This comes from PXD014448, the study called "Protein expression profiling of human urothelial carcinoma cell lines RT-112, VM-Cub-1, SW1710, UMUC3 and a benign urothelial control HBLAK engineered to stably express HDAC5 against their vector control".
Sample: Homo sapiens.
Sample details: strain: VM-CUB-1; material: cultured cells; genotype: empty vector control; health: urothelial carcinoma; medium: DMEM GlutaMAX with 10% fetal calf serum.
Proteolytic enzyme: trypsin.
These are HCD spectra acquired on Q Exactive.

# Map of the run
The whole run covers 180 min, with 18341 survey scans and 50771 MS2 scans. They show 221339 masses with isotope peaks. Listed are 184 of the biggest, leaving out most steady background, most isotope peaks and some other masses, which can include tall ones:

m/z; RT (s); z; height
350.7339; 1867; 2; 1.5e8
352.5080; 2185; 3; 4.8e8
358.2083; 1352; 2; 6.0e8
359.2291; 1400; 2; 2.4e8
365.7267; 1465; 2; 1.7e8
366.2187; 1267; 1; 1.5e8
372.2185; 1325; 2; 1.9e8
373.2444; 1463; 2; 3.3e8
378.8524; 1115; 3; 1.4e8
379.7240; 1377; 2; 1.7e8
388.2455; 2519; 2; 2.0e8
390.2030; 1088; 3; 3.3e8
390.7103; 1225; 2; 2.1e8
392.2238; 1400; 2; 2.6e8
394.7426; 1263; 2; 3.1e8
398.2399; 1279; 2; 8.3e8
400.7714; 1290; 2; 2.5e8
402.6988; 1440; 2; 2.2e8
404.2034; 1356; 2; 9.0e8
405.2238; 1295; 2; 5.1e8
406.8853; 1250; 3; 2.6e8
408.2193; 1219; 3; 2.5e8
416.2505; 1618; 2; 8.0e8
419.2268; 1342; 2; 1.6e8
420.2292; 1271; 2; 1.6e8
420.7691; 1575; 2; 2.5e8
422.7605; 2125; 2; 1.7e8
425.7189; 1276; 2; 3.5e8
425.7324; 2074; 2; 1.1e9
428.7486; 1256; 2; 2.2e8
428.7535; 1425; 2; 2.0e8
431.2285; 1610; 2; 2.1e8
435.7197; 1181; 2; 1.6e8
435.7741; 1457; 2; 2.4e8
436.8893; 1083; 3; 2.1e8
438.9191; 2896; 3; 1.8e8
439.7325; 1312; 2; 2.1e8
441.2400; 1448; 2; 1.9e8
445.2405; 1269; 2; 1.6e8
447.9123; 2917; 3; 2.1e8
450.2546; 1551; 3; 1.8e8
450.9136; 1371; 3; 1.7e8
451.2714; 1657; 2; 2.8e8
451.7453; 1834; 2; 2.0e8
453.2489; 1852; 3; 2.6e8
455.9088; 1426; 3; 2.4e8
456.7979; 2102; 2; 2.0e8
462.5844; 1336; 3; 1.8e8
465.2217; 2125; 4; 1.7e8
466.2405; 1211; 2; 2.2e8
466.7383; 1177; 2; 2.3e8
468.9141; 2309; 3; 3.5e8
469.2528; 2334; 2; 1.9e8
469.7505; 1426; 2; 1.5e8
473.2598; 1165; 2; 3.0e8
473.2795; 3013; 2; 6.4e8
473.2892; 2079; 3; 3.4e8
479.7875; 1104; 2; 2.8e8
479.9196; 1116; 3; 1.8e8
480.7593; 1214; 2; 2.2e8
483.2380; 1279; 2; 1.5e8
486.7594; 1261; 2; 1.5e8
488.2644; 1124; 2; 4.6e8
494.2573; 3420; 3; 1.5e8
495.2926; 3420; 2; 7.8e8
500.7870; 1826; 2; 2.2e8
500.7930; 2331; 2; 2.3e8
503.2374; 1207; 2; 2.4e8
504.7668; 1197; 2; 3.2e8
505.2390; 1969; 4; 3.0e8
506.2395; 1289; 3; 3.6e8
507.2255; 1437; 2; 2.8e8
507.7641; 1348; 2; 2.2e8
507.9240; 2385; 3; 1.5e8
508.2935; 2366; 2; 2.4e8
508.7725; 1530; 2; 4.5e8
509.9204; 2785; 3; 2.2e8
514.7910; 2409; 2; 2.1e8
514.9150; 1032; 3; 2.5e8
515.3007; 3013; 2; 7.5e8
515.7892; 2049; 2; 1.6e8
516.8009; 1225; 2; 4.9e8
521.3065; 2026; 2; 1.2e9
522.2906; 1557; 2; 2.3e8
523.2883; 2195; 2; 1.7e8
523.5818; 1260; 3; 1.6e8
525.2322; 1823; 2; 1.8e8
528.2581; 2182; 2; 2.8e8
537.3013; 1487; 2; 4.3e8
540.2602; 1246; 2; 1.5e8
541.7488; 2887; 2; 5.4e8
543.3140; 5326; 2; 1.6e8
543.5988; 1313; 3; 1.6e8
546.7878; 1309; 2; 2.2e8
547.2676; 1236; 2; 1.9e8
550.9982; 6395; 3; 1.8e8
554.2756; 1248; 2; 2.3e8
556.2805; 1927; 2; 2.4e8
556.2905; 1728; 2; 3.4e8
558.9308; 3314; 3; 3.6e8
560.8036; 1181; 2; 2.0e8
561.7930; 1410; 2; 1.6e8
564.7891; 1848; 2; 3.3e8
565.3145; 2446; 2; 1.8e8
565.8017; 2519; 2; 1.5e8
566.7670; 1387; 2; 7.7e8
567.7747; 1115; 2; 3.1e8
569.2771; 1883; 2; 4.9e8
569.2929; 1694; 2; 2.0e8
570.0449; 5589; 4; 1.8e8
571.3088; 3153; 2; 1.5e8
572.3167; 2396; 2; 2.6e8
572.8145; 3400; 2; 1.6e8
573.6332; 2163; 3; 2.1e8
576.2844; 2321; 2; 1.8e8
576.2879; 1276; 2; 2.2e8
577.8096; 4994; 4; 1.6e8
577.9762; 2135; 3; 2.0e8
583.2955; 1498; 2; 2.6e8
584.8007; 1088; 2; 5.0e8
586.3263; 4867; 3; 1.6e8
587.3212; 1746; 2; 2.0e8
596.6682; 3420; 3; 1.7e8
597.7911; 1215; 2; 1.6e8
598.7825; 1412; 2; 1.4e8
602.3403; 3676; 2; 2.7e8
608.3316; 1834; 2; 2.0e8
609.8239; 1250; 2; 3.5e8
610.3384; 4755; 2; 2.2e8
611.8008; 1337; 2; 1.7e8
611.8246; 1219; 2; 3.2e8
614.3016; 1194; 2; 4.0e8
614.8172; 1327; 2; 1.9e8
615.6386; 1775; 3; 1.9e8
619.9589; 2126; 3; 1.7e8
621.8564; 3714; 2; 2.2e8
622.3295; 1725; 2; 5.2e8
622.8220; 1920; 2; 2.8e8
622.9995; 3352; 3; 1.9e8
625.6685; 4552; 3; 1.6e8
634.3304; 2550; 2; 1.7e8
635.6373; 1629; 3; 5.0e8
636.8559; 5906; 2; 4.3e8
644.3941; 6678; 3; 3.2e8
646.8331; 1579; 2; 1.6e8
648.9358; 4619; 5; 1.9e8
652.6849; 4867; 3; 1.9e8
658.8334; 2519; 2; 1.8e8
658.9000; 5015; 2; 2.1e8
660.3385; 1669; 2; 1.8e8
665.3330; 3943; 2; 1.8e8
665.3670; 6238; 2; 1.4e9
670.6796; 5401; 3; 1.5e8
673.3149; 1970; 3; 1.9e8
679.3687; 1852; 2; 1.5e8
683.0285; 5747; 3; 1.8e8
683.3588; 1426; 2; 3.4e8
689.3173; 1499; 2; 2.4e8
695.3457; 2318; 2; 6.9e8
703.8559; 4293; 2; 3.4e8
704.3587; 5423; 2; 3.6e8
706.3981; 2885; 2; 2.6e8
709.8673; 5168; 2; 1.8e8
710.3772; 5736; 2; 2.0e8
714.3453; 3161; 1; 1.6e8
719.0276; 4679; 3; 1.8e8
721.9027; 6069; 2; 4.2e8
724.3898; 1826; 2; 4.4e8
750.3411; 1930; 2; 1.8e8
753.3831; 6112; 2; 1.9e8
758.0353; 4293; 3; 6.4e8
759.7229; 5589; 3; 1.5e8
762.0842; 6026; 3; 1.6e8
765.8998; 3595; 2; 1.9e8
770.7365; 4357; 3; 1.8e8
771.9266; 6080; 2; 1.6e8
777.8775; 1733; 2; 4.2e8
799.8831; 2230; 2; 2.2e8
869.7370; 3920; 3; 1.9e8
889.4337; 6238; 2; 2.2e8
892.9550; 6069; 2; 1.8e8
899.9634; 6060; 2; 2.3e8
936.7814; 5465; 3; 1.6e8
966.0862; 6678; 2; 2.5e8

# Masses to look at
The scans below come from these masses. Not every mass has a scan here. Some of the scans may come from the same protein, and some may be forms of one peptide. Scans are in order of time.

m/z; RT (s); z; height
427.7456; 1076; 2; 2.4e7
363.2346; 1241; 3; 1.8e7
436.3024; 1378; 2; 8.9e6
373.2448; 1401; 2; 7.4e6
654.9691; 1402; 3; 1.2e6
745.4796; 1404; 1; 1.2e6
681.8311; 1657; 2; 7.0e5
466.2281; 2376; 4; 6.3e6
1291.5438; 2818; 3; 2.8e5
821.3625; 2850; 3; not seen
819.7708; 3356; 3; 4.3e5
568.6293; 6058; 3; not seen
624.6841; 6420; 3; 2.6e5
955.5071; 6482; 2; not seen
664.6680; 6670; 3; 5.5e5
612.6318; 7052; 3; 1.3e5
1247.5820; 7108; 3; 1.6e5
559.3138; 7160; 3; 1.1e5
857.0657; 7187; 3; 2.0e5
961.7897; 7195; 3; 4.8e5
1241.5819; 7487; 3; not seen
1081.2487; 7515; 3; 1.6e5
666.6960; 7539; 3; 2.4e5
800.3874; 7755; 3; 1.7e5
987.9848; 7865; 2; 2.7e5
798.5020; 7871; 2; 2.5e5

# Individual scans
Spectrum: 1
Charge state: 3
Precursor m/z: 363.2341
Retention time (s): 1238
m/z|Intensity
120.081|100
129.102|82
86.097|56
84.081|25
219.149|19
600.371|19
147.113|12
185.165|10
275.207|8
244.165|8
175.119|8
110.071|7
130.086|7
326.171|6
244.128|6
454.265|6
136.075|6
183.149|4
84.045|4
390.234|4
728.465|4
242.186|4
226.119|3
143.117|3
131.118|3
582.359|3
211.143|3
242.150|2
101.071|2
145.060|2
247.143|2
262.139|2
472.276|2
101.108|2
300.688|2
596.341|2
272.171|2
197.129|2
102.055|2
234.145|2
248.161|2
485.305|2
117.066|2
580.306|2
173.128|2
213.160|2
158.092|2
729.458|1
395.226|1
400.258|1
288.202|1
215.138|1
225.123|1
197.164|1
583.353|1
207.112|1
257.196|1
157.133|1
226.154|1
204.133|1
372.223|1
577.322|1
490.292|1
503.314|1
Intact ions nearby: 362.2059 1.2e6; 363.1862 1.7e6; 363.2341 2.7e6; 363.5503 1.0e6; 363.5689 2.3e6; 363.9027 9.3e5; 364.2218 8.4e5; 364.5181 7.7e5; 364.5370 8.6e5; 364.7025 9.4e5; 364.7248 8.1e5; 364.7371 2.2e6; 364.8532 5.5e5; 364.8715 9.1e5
Candidates, best first: unknown

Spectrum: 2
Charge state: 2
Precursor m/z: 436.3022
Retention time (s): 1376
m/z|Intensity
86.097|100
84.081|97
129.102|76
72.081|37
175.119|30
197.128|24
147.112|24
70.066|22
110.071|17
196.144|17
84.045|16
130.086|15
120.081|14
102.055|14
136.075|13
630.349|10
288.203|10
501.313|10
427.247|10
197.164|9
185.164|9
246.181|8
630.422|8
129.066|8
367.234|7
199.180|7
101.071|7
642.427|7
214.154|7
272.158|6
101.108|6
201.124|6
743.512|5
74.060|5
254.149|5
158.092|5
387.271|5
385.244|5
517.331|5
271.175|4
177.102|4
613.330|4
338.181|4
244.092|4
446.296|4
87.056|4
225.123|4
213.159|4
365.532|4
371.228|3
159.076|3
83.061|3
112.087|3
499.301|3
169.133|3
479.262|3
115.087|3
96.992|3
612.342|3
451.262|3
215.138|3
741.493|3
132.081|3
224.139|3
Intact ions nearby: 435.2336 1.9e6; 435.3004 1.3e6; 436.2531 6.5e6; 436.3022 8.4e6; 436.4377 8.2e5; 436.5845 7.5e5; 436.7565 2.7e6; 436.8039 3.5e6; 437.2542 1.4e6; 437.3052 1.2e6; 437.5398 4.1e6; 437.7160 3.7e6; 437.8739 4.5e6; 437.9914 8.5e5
Candidates, best first: {"KLLASLVK": "almost certain"}
Protein: Transcription intermediary factor 1-beta (TRIM28, Q13263)
Labelled peaks: immonium V (72.08); immonium K-NH3 (84.08); immonium L/I (86.10); a1 (101.11); y1-H2O (129.10); y1-NH3 (130.09); y1 (147.11); y4-NH3^2+ (215.14); y2 (246.18); int LAS-H2O (254.15); int LAS (272.16); int ASLV (371.23); int LLAS (385.24); y4 (446.30); y5 (517.33); y6 (630.42); y7 (743.51)

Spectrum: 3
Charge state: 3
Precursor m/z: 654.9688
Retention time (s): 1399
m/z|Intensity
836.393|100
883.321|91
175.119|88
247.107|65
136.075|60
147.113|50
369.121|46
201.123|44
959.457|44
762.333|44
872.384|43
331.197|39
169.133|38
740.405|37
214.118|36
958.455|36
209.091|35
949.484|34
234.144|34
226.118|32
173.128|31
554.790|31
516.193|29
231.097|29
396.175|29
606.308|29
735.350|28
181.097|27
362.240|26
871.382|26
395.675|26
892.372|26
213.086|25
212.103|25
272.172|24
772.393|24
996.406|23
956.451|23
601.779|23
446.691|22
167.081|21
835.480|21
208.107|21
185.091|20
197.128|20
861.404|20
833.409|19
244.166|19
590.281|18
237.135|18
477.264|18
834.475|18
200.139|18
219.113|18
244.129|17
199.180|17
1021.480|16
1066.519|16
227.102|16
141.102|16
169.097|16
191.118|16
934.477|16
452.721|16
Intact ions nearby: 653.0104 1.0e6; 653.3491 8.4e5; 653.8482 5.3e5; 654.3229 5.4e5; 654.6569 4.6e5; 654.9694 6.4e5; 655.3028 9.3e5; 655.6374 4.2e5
Candidates, best first: {"QPC[Carbamidomethyl]PSESDIITEEDKSK": "almost certain"}
Protein: PC4 and SFRS1-interacting protein (PSIP1, O75475)
Labelled peaks: y1 (147.11); b2-H2O (208.11); b2-NH3 (209.09); b2 (226.12); y2 (234.14); y3 (362.24); b3-NH3 (369.12); y4 (477.26); int PSESD (516.19); y5 (606.31); y6 (735.35); y7 (836.39); b8-H2O (883.32); y8 (949.48); b9-H2O (996.41)

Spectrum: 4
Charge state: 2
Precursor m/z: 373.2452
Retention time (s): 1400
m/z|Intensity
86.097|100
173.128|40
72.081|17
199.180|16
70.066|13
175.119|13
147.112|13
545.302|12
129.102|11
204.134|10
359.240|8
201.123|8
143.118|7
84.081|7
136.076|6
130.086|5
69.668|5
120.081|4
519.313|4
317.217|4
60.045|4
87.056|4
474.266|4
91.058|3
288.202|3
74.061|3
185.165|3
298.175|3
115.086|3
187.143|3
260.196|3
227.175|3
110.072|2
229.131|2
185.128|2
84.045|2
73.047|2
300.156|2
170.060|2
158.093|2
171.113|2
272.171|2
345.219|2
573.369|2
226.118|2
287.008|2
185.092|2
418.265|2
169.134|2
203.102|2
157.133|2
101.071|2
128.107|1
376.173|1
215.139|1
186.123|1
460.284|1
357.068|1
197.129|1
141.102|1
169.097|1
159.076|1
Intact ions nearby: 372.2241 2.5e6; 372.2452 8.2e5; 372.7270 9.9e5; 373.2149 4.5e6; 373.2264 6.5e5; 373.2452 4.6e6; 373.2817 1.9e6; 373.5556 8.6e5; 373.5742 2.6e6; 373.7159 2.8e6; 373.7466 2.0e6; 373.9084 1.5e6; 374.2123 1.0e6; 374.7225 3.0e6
Candidates, best first: {"LLTTIGK": "almost certain"}
Protein: Eukaryotic translation initiation factor 4 gamma 1 (EIF4G1, Q04637) (or a close relative)
Labelled peaks: immonium T (74.06); immonium K-NH3 (84.08); immonium L/I (86.10); y1-H2O (129.10); y1-NH3 (130.09); int IG-CO (143.12); y1 (147.11); int IG (171.11); int TT-H2O (185.09); y2-H2O (186.12); int LT-CO (187.14); int LT-H2O (197.13); a2 (199.18); y4-NH3^2+ (201.12); int TT (203.10); y2 (204.13); int LT (215.14); b2 (227.18); y3 (317.22); y4 (418.27); y5 (519.31)

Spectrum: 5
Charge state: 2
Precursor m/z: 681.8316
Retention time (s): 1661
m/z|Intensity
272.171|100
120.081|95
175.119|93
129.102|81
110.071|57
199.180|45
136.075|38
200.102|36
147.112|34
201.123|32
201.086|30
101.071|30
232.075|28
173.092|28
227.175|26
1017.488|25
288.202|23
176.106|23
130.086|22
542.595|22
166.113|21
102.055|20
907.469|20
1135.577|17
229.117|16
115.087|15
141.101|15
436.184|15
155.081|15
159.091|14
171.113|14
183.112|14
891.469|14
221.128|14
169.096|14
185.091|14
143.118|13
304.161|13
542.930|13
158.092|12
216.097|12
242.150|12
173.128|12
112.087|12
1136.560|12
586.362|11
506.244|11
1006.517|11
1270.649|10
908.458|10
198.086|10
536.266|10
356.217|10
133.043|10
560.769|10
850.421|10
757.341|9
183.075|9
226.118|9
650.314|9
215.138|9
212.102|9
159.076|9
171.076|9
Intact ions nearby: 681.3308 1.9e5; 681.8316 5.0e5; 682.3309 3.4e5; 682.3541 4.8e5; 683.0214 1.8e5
Candidates, best first: {"AESGPASLTIC[Carbamidomethyl]EK": "highly likely"}
Protein: Sterol regulatory element-binding protein 1 (SREBF1, P36956)
Labelled peaks: immonium E (102.06); y1-H2O (129.10); y1-NH3 (130.09); immonium C(cam) (133.04); y1 (147.11); a2 (173.09); b2-H2O (183.08); b2 (201.09); y3 (436.18); y5 (650.31); y7 (850.42)

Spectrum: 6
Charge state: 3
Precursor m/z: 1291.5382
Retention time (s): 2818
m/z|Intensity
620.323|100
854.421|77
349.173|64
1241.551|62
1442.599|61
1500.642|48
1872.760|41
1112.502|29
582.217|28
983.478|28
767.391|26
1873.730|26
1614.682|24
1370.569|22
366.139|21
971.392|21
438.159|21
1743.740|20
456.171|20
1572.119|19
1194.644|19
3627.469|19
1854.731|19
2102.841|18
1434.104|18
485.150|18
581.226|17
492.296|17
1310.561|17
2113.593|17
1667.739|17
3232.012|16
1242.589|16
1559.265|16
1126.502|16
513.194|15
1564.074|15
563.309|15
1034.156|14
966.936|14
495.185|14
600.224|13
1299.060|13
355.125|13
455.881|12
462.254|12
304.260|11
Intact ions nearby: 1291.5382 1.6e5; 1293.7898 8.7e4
Candidates, best first: {"QENTGSLGSDPSHSN[Deamidated]STATQEEDEEEEESFGTLSDK": "about even", "QENTGSLGSDPSHSNSTATQ[Deamidated]EEDEEEEESFGTLSDK": "less likely"}
Positional isomers that this scan does not fully resolve.
Protein: Pentatricopeptide repeat-containing protein 1, mitochondrial (PTCD1, O75127), if the peptide is right
Labelled peaks, assuming the first: y3 (349.17); b3-NH3 (355.13); b4-NH3 (456.17); y4 (462.25); b5-NH3 (513.19); y5 (563.31); b6-NH3 (600.22); y6 (620.32); y7 (767.39); y8 (854.42); b10-H2O (971.39); y9 (983.48); y10 (1112.50); y11 (1241.55); b13 (1310.56); y12 (1370.57); y26-NH3^2+ (1434.10); y26^2+ (1442.60); y29^2+ (1572.12); y14 (1614.68); y15 (1743.74); y16-H2O (1854.73); b19 (1872.76)

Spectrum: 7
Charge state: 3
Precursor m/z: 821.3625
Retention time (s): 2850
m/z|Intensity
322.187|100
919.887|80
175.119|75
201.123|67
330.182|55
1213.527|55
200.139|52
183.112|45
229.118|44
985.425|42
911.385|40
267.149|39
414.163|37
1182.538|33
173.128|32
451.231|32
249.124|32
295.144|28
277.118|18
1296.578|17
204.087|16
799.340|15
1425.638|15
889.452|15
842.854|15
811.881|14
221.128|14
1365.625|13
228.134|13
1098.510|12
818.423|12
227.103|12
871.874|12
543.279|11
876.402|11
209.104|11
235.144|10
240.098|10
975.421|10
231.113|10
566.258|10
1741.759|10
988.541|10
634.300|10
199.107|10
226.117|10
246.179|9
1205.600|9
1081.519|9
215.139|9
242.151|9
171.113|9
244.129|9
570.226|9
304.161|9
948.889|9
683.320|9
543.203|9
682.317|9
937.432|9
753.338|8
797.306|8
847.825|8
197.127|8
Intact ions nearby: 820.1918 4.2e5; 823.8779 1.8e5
Candidates, best first: {"VTFFEPGSGDENGTSNKEDEFR": "almost certain"}
Protein: Double-stranded RNA-binding protein Staufen homolog 1 (STAU1, O95793)
Labelled peaks: a2 (173.13); y1 (175.12); b2-H2O (183.11); int EP-CO (199.11); b2 (201.12); int TF-CO (221.13); y3^2+ (226.12); int EP (227.10); int TF-H2O (231.11); int TF (249.12); int FF-CO (267.15); int FE (277.12); int FF (295.14); y2 (322.19); b3-H2O (330.18); int PGSGD (414.16); y3 (451.23); int PGSGDE (543.20); y4 (566.26); y14^2+ (799.34); y15^2+ (842.85); y17-NH3^2+ (911.39); y17^2+ (919.89); y7 (937.43); y18-H2O^2+ (975.42); y10 (1182.54); y11 (1296.58); y12 (1425.64)
Probable co-eluting peptide: DLAKDITSDTSGDFR (2+), giving b2 (229.12); b5 (543.28); y6 (682.32); y9 (985.43); y10 (1098.51); y11 (1213.53)

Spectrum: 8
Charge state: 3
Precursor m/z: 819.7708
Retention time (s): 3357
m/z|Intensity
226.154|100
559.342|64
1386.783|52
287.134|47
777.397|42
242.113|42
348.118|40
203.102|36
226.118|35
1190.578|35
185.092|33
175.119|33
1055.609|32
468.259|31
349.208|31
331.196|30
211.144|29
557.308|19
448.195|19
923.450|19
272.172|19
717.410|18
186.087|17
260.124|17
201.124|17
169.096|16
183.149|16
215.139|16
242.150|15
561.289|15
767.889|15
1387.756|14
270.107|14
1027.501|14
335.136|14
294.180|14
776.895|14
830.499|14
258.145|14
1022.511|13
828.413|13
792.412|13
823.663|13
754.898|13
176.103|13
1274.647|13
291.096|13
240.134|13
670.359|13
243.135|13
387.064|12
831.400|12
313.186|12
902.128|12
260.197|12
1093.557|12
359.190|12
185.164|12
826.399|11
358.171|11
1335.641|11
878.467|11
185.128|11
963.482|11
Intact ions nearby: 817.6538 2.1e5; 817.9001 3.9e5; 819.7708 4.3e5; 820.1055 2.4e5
Candidates, best first: {"TGQAGSLSGSPKPFSPQLSAPITTK": "highly likely"}
Protein: MYND-type zinc finger-containing chromatin reader ZMYND8 (ZMYND8, Q9ULU4)
Labelled peaks: int GSL-H2O (240.13); int GSP (242.11); int GSL (258.15); b3-NH3 (270.11); b3 (287.13); int SPK (313.19); y3-H2O (331.20); y3 (349.21); b4 (358.17); int PKPFS (557.31); y5 (559.34); int PFSPQL (670.36); y7 (717.41); y8 (830.50); y10 (1055.61)

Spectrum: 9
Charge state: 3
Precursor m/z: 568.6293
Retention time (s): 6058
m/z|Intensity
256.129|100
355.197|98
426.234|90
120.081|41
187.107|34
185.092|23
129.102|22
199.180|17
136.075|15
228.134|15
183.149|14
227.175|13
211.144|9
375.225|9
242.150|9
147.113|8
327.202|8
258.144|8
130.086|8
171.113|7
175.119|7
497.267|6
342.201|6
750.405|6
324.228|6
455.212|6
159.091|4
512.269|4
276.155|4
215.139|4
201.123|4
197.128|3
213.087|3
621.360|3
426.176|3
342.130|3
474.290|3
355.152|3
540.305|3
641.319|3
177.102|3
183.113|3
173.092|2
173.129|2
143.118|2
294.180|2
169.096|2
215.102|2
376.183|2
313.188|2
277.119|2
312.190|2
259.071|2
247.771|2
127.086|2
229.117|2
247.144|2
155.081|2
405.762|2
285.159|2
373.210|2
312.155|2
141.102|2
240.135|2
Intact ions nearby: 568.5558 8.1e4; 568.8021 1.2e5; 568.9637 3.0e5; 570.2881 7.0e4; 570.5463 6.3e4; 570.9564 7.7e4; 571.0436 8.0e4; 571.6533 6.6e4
Candidates, best first: {"DVPLTAEEVEFVVEK": "almost certain"}
Protein: Fanconi anemia group I protein (FANCI, Q9NVI1)
Labelled peaks: immonium F (120.08); y1-H2O (129.10); y1-NH3 (130.09); y1 (147.11); a2 (187.11); b2 (215.10); y2-H2O (258.14); y2 (276.16); b3 (312.16); y3 (375.23); y4 (474.29); y13^3+ (497.27); y5 (621.36); y6 (750.41)

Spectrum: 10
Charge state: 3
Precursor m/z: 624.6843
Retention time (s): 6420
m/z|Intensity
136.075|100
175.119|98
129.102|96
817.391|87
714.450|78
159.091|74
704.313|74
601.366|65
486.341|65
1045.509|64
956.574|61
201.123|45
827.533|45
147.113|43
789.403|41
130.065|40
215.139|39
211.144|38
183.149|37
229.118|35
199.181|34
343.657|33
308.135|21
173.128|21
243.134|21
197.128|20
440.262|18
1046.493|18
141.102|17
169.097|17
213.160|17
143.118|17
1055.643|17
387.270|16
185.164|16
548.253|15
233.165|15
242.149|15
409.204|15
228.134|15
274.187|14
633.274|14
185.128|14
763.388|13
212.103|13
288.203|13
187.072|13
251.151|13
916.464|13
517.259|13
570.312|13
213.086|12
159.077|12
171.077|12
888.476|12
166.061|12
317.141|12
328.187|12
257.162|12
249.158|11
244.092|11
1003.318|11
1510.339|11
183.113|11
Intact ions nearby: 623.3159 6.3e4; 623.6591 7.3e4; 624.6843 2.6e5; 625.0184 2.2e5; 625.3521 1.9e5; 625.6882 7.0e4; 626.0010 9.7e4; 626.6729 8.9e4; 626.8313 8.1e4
Candidates, best first: {"RSC[Carbamidomethyl]QTALVEILDVIVR": "almost certain"}
Protein: Isoleucine--tRNA ligase, mitochondrial (IARS2, Q9NSE4)
Labelled peaks: y1 (175.12); int AL (185.13); int LV-CO (185.16); int VE-CO (201.12); int LV (213.16); int EI-CO (215.14); int VE (229.12); int EI (243.13); y2-NH3 (257.16); y2 (274.19); b5-H2O^2+ (308.14); b5^2+ (317.14); int LDV (328.19); b6-H2O^2+ (343.66); y3 (387.27); b7^2+ (409.20); y4 (486.34); y5 (601.37); b5 (633.27); b6 (704.31); y6 (714.45); a7 (789.40); b7 (817.39); y7 (827.53); a8 (888.48); b8 (916.46); y8 (956.57); b9 (1045.51); y9 (1055.64)

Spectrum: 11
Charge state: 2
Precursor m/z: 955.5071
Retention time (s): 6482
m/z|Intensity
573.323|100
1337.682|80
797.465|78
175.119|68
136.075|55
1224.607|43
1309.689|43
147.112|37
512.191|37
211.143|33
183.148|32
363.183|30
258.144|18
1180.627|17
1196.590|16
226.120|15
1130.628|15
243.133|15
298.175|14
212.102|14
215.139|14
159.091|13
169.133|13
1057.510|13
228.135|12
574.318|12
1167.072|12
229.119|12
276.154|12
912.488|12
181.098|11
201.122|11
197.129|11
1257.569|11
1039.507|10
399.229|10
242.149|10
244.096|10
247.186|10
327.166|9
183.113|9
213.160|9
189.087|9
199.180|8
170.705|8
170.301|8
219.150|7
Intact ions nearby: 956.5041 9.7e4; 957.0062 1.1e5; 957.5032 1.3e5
Candidates, best first: not identified

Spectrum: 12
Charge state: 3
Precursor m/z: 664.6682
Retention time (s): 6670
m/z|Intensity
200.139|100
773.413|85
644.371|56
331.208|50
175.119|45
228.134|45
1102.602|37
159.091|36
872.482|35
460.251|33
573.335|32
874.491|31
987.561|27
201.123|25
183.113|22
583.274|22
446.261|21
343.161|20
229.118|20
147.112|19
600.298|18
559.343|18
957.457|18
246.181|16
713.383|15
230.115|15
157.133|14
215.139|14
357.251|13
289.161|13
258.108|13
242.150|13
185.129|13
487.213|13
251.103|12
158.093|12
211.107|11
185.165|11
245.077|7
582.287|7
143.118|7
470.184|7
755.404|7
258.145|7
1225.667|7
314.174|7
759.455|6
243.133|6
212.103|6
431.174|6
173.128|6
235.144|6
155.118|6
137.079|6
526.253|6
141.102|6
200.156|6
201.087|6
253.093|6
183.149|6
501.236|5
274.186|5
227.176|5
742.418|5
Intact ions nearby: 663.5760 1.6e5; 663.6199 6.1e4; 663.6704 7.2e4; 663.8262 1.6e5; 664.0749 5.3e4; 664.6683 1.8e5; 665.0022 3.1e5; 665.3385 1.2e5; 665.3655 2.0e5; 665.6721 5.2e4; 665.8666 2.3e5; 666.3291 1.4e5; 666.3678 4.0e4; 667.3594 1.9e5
Candidates, best first: {"QETQLLEDYVEAIEGVR": "almost certain"}
Protein: Endoplasmic reticulum mannosyl-oligosaccharide 1,2-alpha-mannosidase (MAN1B1, Q9UKM7)
Labelled peaks: int AI-CO (157.13); y1-NH3 (158.09); y1 (175.12); int AI (185.13); int EA (201.09); int VE-CO (201.12); int VE-H2O (211.11); int LE-CO (215.14); int LL (227.18); int VE (229.12); a2 (230.12); int QL (242.15); int LE (243.13); int ED (245.08); b2 (258.11); y2 (274.19); y6-NH3^2+ (314.17); y3 (331.21); y4 (460.25); b4-NH3 (470.18); b4 (487.21); y5 (573.34); b5-H2O (582.29); b5-NH3 (583.27); b5 (600.30); y6 (644.37); b6 (713.38); y7-H2O (755.40); y7 (773.41); y8 (872.48); b8 (957.46)

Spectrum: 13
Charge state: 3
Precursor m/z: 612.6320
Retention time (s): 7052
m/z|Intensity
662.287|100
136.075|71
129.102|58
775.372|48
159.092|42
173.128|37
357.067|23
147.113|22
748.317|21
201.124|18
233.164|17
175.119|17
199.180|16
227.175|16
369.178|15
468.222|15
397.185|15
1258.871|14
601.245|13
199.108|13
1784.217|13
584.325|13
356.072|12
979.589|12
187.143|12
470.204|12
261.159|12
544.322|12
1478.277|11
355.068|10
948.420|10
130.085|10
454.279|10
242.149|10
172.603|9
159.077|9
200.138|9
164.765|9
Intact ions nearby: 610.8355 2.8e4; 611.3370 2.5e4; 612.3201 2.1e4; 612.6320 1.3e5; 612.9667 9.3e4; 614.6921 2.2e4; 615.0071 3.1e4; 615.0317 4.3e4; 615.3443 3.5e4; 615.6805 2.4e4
Candidates, best first: {"NRFEDILSLFMC[Carbamidomethyl]YK": "almost certain"}
Protein: Fanconi anemia group I protein (FANCI, Q9NVI1)
Labelled peaks: y1-H2O (129.10); y1-NH3 (130.09); immonium Y (136.08); y1 (147.11); y3 (470.20); y4 (601.25); b5 (662.29); y5 (748.32); b6 (775.37); y7 (948.42)

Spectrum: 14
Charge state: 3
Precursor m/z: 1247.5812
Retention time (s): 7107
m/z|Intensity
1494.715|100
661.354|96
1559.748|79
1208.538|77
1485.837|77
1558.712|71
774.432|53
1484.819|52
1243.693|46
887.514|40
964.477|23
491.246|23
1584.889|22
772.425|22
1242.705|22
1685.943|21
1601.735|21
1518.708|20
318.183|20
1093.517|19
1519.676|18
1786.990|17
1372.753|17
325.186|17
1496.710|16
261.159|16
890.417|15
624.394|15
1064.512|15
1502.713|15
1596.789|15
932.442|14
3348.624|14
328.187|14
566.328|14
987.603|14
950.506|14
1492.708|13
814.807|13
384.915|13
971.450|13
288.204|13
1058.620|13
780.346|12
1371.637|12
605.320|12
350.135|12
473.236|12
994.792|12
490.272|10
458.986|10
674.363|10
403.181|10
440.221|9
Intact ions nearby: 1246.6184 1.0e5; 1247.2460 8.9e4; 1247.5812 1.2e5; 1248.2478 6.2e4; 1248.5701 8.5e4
Candidates, best first: {"HGVITGQDGVEDYFTLYADVPLNDM[Oxidation]FGYSTELR with an M+2 precursor": "highly likely"}
Protein: Elongation factor G, mitochondrial (GFM1, Q96RP9)
Labelled peaks: y2 (288.20); int PLN (325.19); int YAD (350.14); b5-H2O (490.27); y5 (605.32); b10 (964.48); b11 (1093.52); b12 (1208.54); b13 (1371.64); y13-CH4SO (1494.72); b14 (1518.71); y13 (1558.71); b15-H2O (1601.74)

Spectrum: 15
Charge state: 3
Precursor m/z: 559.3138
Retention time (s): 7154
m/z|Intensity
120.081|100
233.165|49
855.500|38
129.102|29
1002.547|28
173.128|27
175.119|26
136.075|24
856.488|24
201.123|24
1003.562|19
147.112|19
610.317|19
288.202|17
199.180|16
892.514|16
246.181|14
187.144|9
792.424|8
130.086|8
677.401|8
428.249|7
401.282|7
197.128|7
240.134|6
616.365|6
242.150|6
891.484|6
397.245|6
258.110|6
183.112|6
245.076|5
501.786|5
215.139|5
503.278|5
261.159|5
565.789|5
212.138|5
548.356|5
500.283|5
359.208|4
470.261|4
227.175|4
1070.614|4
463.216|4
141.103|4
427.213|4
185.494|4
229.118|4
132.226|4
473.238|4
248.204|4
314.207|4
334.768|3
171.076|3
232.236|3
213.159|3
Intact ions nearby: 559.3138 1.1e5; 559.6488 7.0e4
Candidates, best first: {"SLLTIQEVDEFLLR": "almost certain"}
Protein: DNA ligase 3 (LIG3, P49916)
Labelled peaks: immonium F (120.08); a2 (173.13); y1 (175.12); b2-H2O (183.11); b2 (201.12); y2 (288.20); b3 (314.21); b4-H2O (397.25); y3 (401.28); int IQEV (470.26); y4 (548.36); y9-H2O^2+ (565.79); y5 (677.40); y6 (792.42); y7 (891.48)

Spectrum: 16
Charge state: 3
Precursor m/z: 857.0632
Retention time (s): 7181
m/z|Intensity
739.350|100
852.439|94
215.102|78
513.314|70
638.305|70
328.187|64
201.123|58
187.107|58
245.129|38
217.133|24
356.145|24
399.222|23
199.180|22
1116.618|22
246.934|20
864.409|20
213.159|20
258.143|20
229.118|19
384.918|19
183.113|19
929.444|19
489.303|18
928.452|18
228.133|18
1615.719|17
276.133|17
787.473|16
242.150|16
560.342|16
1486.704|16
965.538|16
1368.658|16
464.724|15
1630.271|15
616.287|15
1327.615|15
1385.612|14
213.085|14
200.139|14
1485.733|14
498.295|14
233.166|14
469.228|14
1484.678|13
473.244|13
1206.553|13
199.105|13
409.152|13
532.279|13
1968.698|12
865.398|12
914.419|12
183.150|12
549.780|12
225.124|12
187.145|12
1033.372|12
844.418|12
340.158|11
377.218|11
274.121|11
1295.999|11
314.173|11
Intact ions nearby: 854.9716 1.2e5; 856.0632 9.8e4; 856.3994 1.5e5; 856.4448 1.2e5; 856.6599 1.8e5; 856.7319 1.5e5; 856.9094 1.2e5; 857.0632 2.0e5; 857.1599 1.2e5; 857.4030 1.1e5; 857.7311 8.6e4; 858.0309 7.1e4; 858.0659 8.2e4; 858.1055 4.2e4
Candidates, best first: {"DVVC[Carbamidomethyl]EDEDAFC[Carbamidomethyl]LSLENIATLQK": "highly likely"}
Protein: Protein regulator of cytokinesis 1 (PRC1, O43663)
Labelled peaks: a2 (187.11); b2 (215.10); y2-NH3 (258.14); b3 (314.17); y4 (489.30); y5 (560.34); y7 (787.47); b9 (1033.37); y10 (1116.62)

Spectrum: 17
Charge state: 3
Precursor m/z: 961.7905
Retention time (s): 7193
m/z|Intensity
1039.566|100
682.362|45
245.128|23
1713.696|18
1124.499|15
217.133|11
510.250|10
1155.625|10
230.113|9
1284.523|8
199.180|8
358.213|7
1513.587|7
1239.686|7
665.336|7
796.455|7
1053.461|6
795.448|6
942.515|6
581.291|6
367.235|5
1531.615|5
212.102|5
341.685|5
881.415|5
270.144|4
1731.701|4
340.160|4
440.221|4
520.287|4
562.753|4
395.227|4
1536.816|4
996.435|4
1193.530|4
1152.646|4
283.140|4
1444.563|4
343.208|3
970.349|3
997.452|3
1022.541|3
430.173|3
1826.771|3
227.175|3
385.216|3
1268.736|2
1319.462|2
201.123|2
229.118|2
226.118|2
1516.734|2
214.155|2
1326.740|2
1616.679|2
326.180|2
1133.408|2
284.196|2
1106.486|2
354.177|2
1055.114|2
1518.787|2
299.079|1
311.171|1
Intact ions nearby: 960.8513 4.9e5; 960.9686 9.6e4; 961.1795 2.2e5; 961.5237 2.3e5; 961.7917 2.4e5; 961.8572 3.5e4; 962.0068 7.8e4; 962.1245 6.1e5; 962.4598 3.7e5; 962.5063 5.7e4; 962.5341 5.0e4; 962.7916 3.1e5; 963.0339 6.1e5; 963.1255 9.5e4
Candidates, best first: {"[Gln->pyro-Glu]-QGLLDAYHDGAC[Carbamidomethyl]C[Carbamidomethyl]SLSIPFIPQNPAR": "almost certain"}
Protein: Nuclear RNA export factor 1 (NXF1, Q9UBU9)
Labelled peaks: int LL-CO (199.18); int SL (201.12); int NP (212.10); int PF-CO (217.13); int PQ (226.12); int LL (227.18); int LD (229.12); int PF (245.13); int NPA (283.14); int GLL (284.20); y3-NH3 (326.18); int PQN (340.16); y6^2+ (341.69); y3 (343.21); int IPF (358.21); a4 (367.24); b4 (395.23); y4-NH3 (440.22); b5 (510.25); y9^2+ (520.29); b11^2+ (562.75); b6 (581.29); y6-NH3 (665.34); y6 (682.36); y7 (795.45); b8 (881.42); y8 (942.52); b9 (996.44); y9-NH3 (1022.54); y9 (1039.57); b10 (1053.46); b11-H2O (1106.49); b11 (1124.50); y10 (1152.65); y11 (1239.69); b12 (1284.52); b13 (1444.56); b14-H2O (1513.59); b16-H2O (1713.70); b16 (1731.70); b17-H2O (1826.77)

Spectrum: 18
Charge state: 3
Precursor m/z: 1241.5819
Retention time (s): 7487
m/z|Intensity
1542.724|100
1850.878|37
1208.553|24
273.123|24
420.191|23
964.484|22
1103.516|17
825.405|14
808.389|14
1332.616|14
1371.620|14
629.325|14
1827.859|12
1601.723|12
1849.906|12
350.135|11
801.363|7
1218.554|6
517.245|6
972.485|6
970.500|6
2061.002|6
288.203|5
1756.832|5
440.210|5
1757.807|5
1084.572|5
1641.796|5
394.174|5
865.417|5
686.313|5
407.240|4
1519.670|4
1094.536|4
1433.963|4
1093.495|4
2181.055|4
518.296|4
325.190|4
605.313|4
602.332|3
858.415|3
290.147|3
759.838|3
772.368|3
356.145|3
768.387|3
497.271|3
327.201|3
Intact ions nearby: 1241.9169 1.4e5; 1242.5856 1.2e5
Candidates, best first: {"HGVITGQDGVEDYFTLYADVPLNDMFGYSTELR": "almost certain"}
Protein: Elongation factor G, mitochondrial (GFM1, Q96RP9)
Labelled peaks: y2 (288.20); int YAD (350.14); b4 (407.24); y4 (518.30); b13^2+ (686.31); b14^2+ (759.84); y6 (768.39); b15-H2O^2+ (801.36); b8 (808.39); y7 (825.41); b9 (865.42); b10 (964.48); y8 (972.49); y9 (1103.52); b12 (1208.55); y10 (1218.55); b13 (1371.62); y13 (1542.72); b15-H2O (1601.72); y14 (1641.80); y15 (1756.83); y16 (1827.86)

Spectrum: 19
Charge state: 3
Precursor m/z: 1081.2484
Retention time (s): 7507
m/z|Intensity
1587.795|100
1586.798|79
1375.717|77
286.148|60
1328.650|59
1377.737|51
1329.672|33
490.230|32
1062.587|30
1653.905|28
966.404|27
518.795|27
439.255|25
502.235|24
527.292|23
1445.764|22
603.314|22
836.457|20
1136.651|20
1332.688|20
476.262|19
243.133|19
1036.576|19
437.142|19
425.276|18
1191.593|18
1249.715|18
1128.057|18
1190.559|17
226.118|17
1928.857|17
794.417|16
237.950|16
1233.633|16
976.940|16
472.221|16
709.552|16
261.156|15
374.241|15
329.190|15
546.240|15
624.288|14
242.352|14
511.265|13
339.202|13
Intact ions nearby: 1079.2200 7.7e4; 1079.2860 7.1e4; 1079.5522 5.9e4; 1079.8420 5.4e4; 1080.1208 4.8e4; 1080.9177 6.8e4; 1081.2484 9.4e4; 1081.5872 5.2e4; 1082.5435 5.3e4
Candidates, best first: {"NKGVQPLLDAVLEYLPNPSEVQNYAILNK with an M+2 precursor": "more likely than not", "NKGVQPLLDAVLEYLPN[Deamidated]PSEVQNYAILNK with an M+1 precursor": "less likely"}
Either deamidation, or the instrument picked a heavier isotope.
Protein: Elongation factor G, mitochondrial (GFM1, Q96RP9)
Labelled peaks, assuming the first: b2-NH3 (226.12); y2 (261.16); int QPL (339.20); y3 (374.24); int PLLD (439.26); b10^2+ (518.80); b5 (527.29); b10 (1036.58); y9 (1062.59); b24-H2O^2+ (1332.69); y12 (1375.72); y14 (1586.80); y14 iso1 (1587.80); b15 (1653.91)

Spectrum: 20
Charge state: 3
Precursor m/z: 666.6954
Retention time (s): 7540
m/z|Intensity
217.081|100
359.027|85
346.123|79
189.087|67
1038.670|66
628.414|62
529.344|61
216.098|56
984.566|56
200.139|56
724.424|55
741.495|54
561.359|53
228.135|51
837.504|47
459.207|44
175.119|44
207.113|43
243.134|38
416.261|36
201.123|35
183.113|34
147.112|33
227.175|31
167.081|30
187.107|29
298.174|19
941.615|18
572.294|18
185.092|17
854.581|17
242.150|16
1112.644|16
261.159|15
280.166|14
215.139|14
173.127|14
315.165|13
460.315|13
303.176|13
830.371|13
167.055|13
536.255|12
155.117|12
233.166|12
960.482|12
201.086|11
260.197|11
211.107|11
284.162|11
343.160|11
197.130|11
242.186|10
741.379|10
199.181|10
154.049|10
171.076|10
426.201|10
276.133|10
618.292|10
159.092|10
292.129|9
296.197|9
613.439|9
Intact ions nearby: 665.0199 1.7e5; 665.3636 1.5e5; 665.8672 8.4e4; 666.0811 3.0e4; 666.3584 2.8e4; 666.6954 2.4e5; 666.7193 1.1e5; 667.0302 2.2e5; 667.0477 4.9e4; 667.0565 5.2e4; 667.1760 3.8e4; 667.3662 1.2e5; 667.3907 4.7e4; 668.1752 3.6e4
Candidates, best first: {"SEELLSQVQFLYTSLLK": "almost certain"}
Protein: Centrosomal protein of 55 kDa (CEP55, Q53EZ4)
Labelled peaks: y1 (147.11); a2 (189.09); b2 (217.08); y2-H2O (242.19); y2 (260.20); int SQV (315.17); b3 (346.12); b4 (459.21); y4 (460.32); y5 (561.36); b5 (572.29); y6 (724.42); y7 (837.50); y8 (984.57); y9 (1112.64)

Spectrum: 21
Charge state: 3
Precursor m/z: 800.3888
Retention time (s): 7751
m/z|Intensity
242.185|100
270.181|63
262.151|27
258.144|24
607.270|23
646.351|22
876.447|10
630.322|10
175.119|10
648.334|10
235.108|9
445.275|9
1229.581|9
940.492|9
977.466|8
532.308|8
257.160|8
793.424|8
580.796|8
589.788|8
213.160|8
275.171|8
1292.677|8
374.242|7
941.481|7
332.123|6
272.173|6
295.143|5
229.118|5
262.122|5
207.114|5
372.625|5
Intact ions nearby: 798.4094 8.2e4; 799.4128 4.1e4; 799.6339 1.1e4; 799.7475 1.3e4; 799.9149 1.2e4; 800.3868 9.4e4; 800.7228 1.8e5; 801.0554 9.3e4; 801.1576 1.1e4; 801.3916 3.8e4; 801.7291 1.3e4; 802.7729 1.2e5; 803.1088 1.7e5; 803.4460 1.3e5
Candidates, best first: {"[Carbamidomethyl]-VIFSGSLDFFSDSFFNSAVQK": "more likely than not"}
Protein: Dolichyl-diphosphooligosaccharide--protein glycosyltransferase 48 kDa subunit (DDOST, P39656), if the peptide is right
Labelled peaks: int FS-CO (207.11); int LD (229.12); int FS (235.11); a2 (242.19); y2-H2O (257.16); y2-NH3 (258.14); b2 (270.18); y2 (275.17); int FF (295.14); y3 (374.24); y4 (445.28); y5 (532.31); b6-H2O (630.32); y6 (646.35); b6 (648.33); y7 (793.42); b8 (876.45); y8 (940.49); y11 (1229.58)

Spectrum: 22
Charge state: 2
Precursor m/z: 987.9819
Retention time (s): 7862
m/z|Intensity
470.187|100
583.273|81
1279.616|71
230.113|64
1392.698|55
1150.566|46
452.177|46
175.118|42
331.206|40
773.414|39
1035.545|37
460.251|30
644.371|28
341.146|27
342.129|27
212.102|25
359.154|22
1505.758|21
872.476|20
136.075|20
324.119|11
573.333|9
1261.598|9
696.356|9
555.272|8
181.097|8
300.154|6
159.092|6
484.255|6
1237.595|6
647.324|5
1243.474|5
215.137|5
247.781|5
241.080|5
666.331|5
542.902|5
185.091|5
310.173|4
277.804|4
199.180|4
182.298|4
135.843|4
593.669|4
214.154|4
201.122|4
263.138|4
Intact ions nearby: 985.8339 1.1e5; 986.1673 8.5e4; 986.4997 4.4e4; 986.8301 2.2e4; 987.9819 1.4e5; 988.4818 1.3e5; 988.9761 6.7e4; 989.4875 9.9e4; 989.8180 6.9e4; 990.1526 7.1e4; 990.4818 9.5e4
Relative to scan 12, this peptide measures about 17.03 Da lighter. Shared peaks include scan 12's y1, y3, y4, y5, y6, y7 and y8. Moved by the same mass: scan 12's b2 to 241.08, b4 to 470.19, b5 to 583.27, b6 to 696.36.
Candidates, best first: {"[Gln->pyro-Glu]-QETQLLEDYVEAIEGVR": "almost certain"}
Protein: Endoplasmic reticulum mannosyl-oligosaccharide 1,2-alpha-mannosidase (MAN1B1, Q9UKM7)
Labelled peaks: immonium Y (136.08); y1 (175.12); int TQ-H2O (212.10); int TQ (230.11); b2 (241.08); int YV (263.14); int VEA (300.15); b3-H2O (324.12); y3 (331.21); int ETQ-H2O (341.15); b3 (342.13); int ETQ (359.15); b4-H2O (452.18); y4 (460.25); b4 (470.19); a5 (555.27); y5 (573.33); b5 (583.27); y6 (644.37); b6 (696.36); y7 (773.41); y8 (872.48); y9 (1035.55); y10 (1150.57); y11-H2O (1261.60); y11 (1279.62); y12 (1392.70)

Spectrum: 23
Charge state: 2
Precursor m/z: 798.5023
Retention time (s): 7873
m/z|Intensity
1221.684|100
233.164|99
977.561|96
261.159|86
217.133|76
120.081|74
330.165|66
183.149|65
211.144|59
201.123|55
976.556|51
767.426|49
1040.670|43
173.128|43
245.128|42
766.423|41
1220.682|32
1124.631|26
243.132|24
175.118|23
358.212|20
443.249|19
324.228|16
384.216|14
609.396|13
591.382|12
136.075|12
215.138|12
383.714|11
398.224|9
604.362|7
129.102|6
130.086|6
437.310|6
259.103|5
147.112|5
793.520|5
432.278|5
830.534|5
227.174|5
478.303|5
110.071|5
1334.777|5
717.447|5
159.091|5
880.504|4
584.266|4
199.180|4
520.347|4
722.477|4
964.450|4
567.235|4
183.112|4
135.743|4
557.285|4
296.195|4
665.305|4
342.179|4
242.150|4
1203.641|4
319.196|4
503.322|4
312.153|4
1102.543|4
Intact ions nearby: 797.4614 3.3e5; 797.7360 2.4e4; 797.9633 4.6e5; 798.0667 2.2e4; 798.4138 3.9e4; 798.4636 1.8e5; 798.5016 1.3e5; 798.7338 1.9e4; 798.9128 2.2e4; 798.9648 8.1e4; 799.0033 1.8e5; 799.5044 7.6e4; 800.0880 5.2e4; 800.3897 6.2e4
Candidates, best first: {"SLELLPIILTALATK": "almost certain"}
Protein: Fanconi anemia group I protein (FANCI, Q9NVI1)
Labelled peaks: y1-H2O (129.10); y1-NH3 (130.09); y1 (147.11); a2 (173.13); b2-H2O (183.11); b2 (201.12); b3-H2O (312.15); y3 (319.20); b3 (330.17); y4 (432.28); b4 (443.25); y5 (503.32); y6 (604.36); y7 (717.45); y8 (830.53); y10 (1040.67)

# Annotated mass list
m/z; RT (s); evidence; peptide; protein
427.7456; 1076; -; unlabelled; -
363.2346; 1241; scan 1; unlabelled; -
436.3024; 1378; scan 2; KLLASLVK; TRIM28
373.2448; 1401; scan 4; LLTTIGK; EIF4G1 (or a close relative)
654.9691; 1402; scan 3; QPC[Carbamidomethyl]PSESDIITEEDKSK; PSIP1
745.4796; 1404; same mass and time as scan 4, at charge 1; LLTTIGK; EIF4G1 (or a close relative)
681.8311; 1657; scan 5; AESGPASLTIC[Carbamidomethyl]EK; SREBF1
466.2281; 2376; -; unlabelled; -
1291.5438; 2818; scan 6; QENTGSLGSDPSHSN[Deamidated]STATQEEDEEEEESFGTLSDK (uncertain); PTCD1, if the peptide is right
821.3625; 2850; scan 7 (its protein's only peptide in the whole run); VTFFEPGSGDENGTSNKEDEFR; STAU1 (rests on one peptide)
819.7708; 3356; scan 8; TGQAGSLSGSPKPFSPQLSAPITTK; ZMYND8
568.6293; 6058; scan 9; DVPLTAEEVEFVVEK; FANCI
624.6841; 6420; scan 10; RSC[Carbamidomethyl]QTALVEILDVIVR; IARS2
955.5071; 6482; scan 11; unlabelled; -
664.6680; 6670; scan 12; QETQLLEDYVEAIEGVR; MAN1B1
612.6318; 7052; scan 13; NRFEDILSLFMC[Carbamidomethyl]YK; FANCI
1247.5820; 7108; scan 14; HGVITGQDGVEDYFTLYADVPLNDM[Oxidation]FGYSTELR with an M+2 precursor; GFM1
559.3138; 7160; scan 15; SLLTIQEVDEFLLR; LIG3
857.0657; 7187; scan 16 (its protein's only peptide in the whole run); DVVC[Carbamidomethyl]EDEDAFC[Carbamidomethyl]LSLENIATLQK; PRC1 (rests on one peptide)
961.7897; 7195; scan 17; [Gln->pyro-Glu]-QGLLDAYHDGAC[Carbamidomethyl]C[Carbamidomethyl]SLSIPFIPQNPAR; NXF1
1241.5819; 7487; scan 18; HGVITGQDGVEDYFTLYADVPLNDMFGYSTELR; GFM1
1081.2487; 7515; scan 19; NKGVQPLLDAVLEYLPNPSEVQNYAILNK with an M+2 precursor (uncertain); GFM1
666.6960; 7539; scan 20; SEELLSQVQFLYTSLLK; CEP55
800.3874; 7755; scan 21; [Carbamidomethyl]-VIFSGSLDFFSDSFFNSAVQK (uncertain); DDOST, if the peptide is right
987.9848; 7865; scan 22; [Gln->pyro-Glu]-QETQLLEDYVEAIEGVR; MAN1B1
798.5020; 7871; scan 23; SLELLPIILTALATK; FANCI

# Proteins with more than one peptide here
- Scans 9, 13 and 23: 3 peptides of Fanconi anemia group I protein (FANCI, Q9NVI1). These scans cover residues 126-140, 183-197 and 766-779 of its 1328 residues.
- Scans 14, 18 and 19: 2 peptides of Elongation factor G, mitochondrial (GFM1, Q96RP9). These scans cover residues 303-331 and 672-704 of its 751 residues.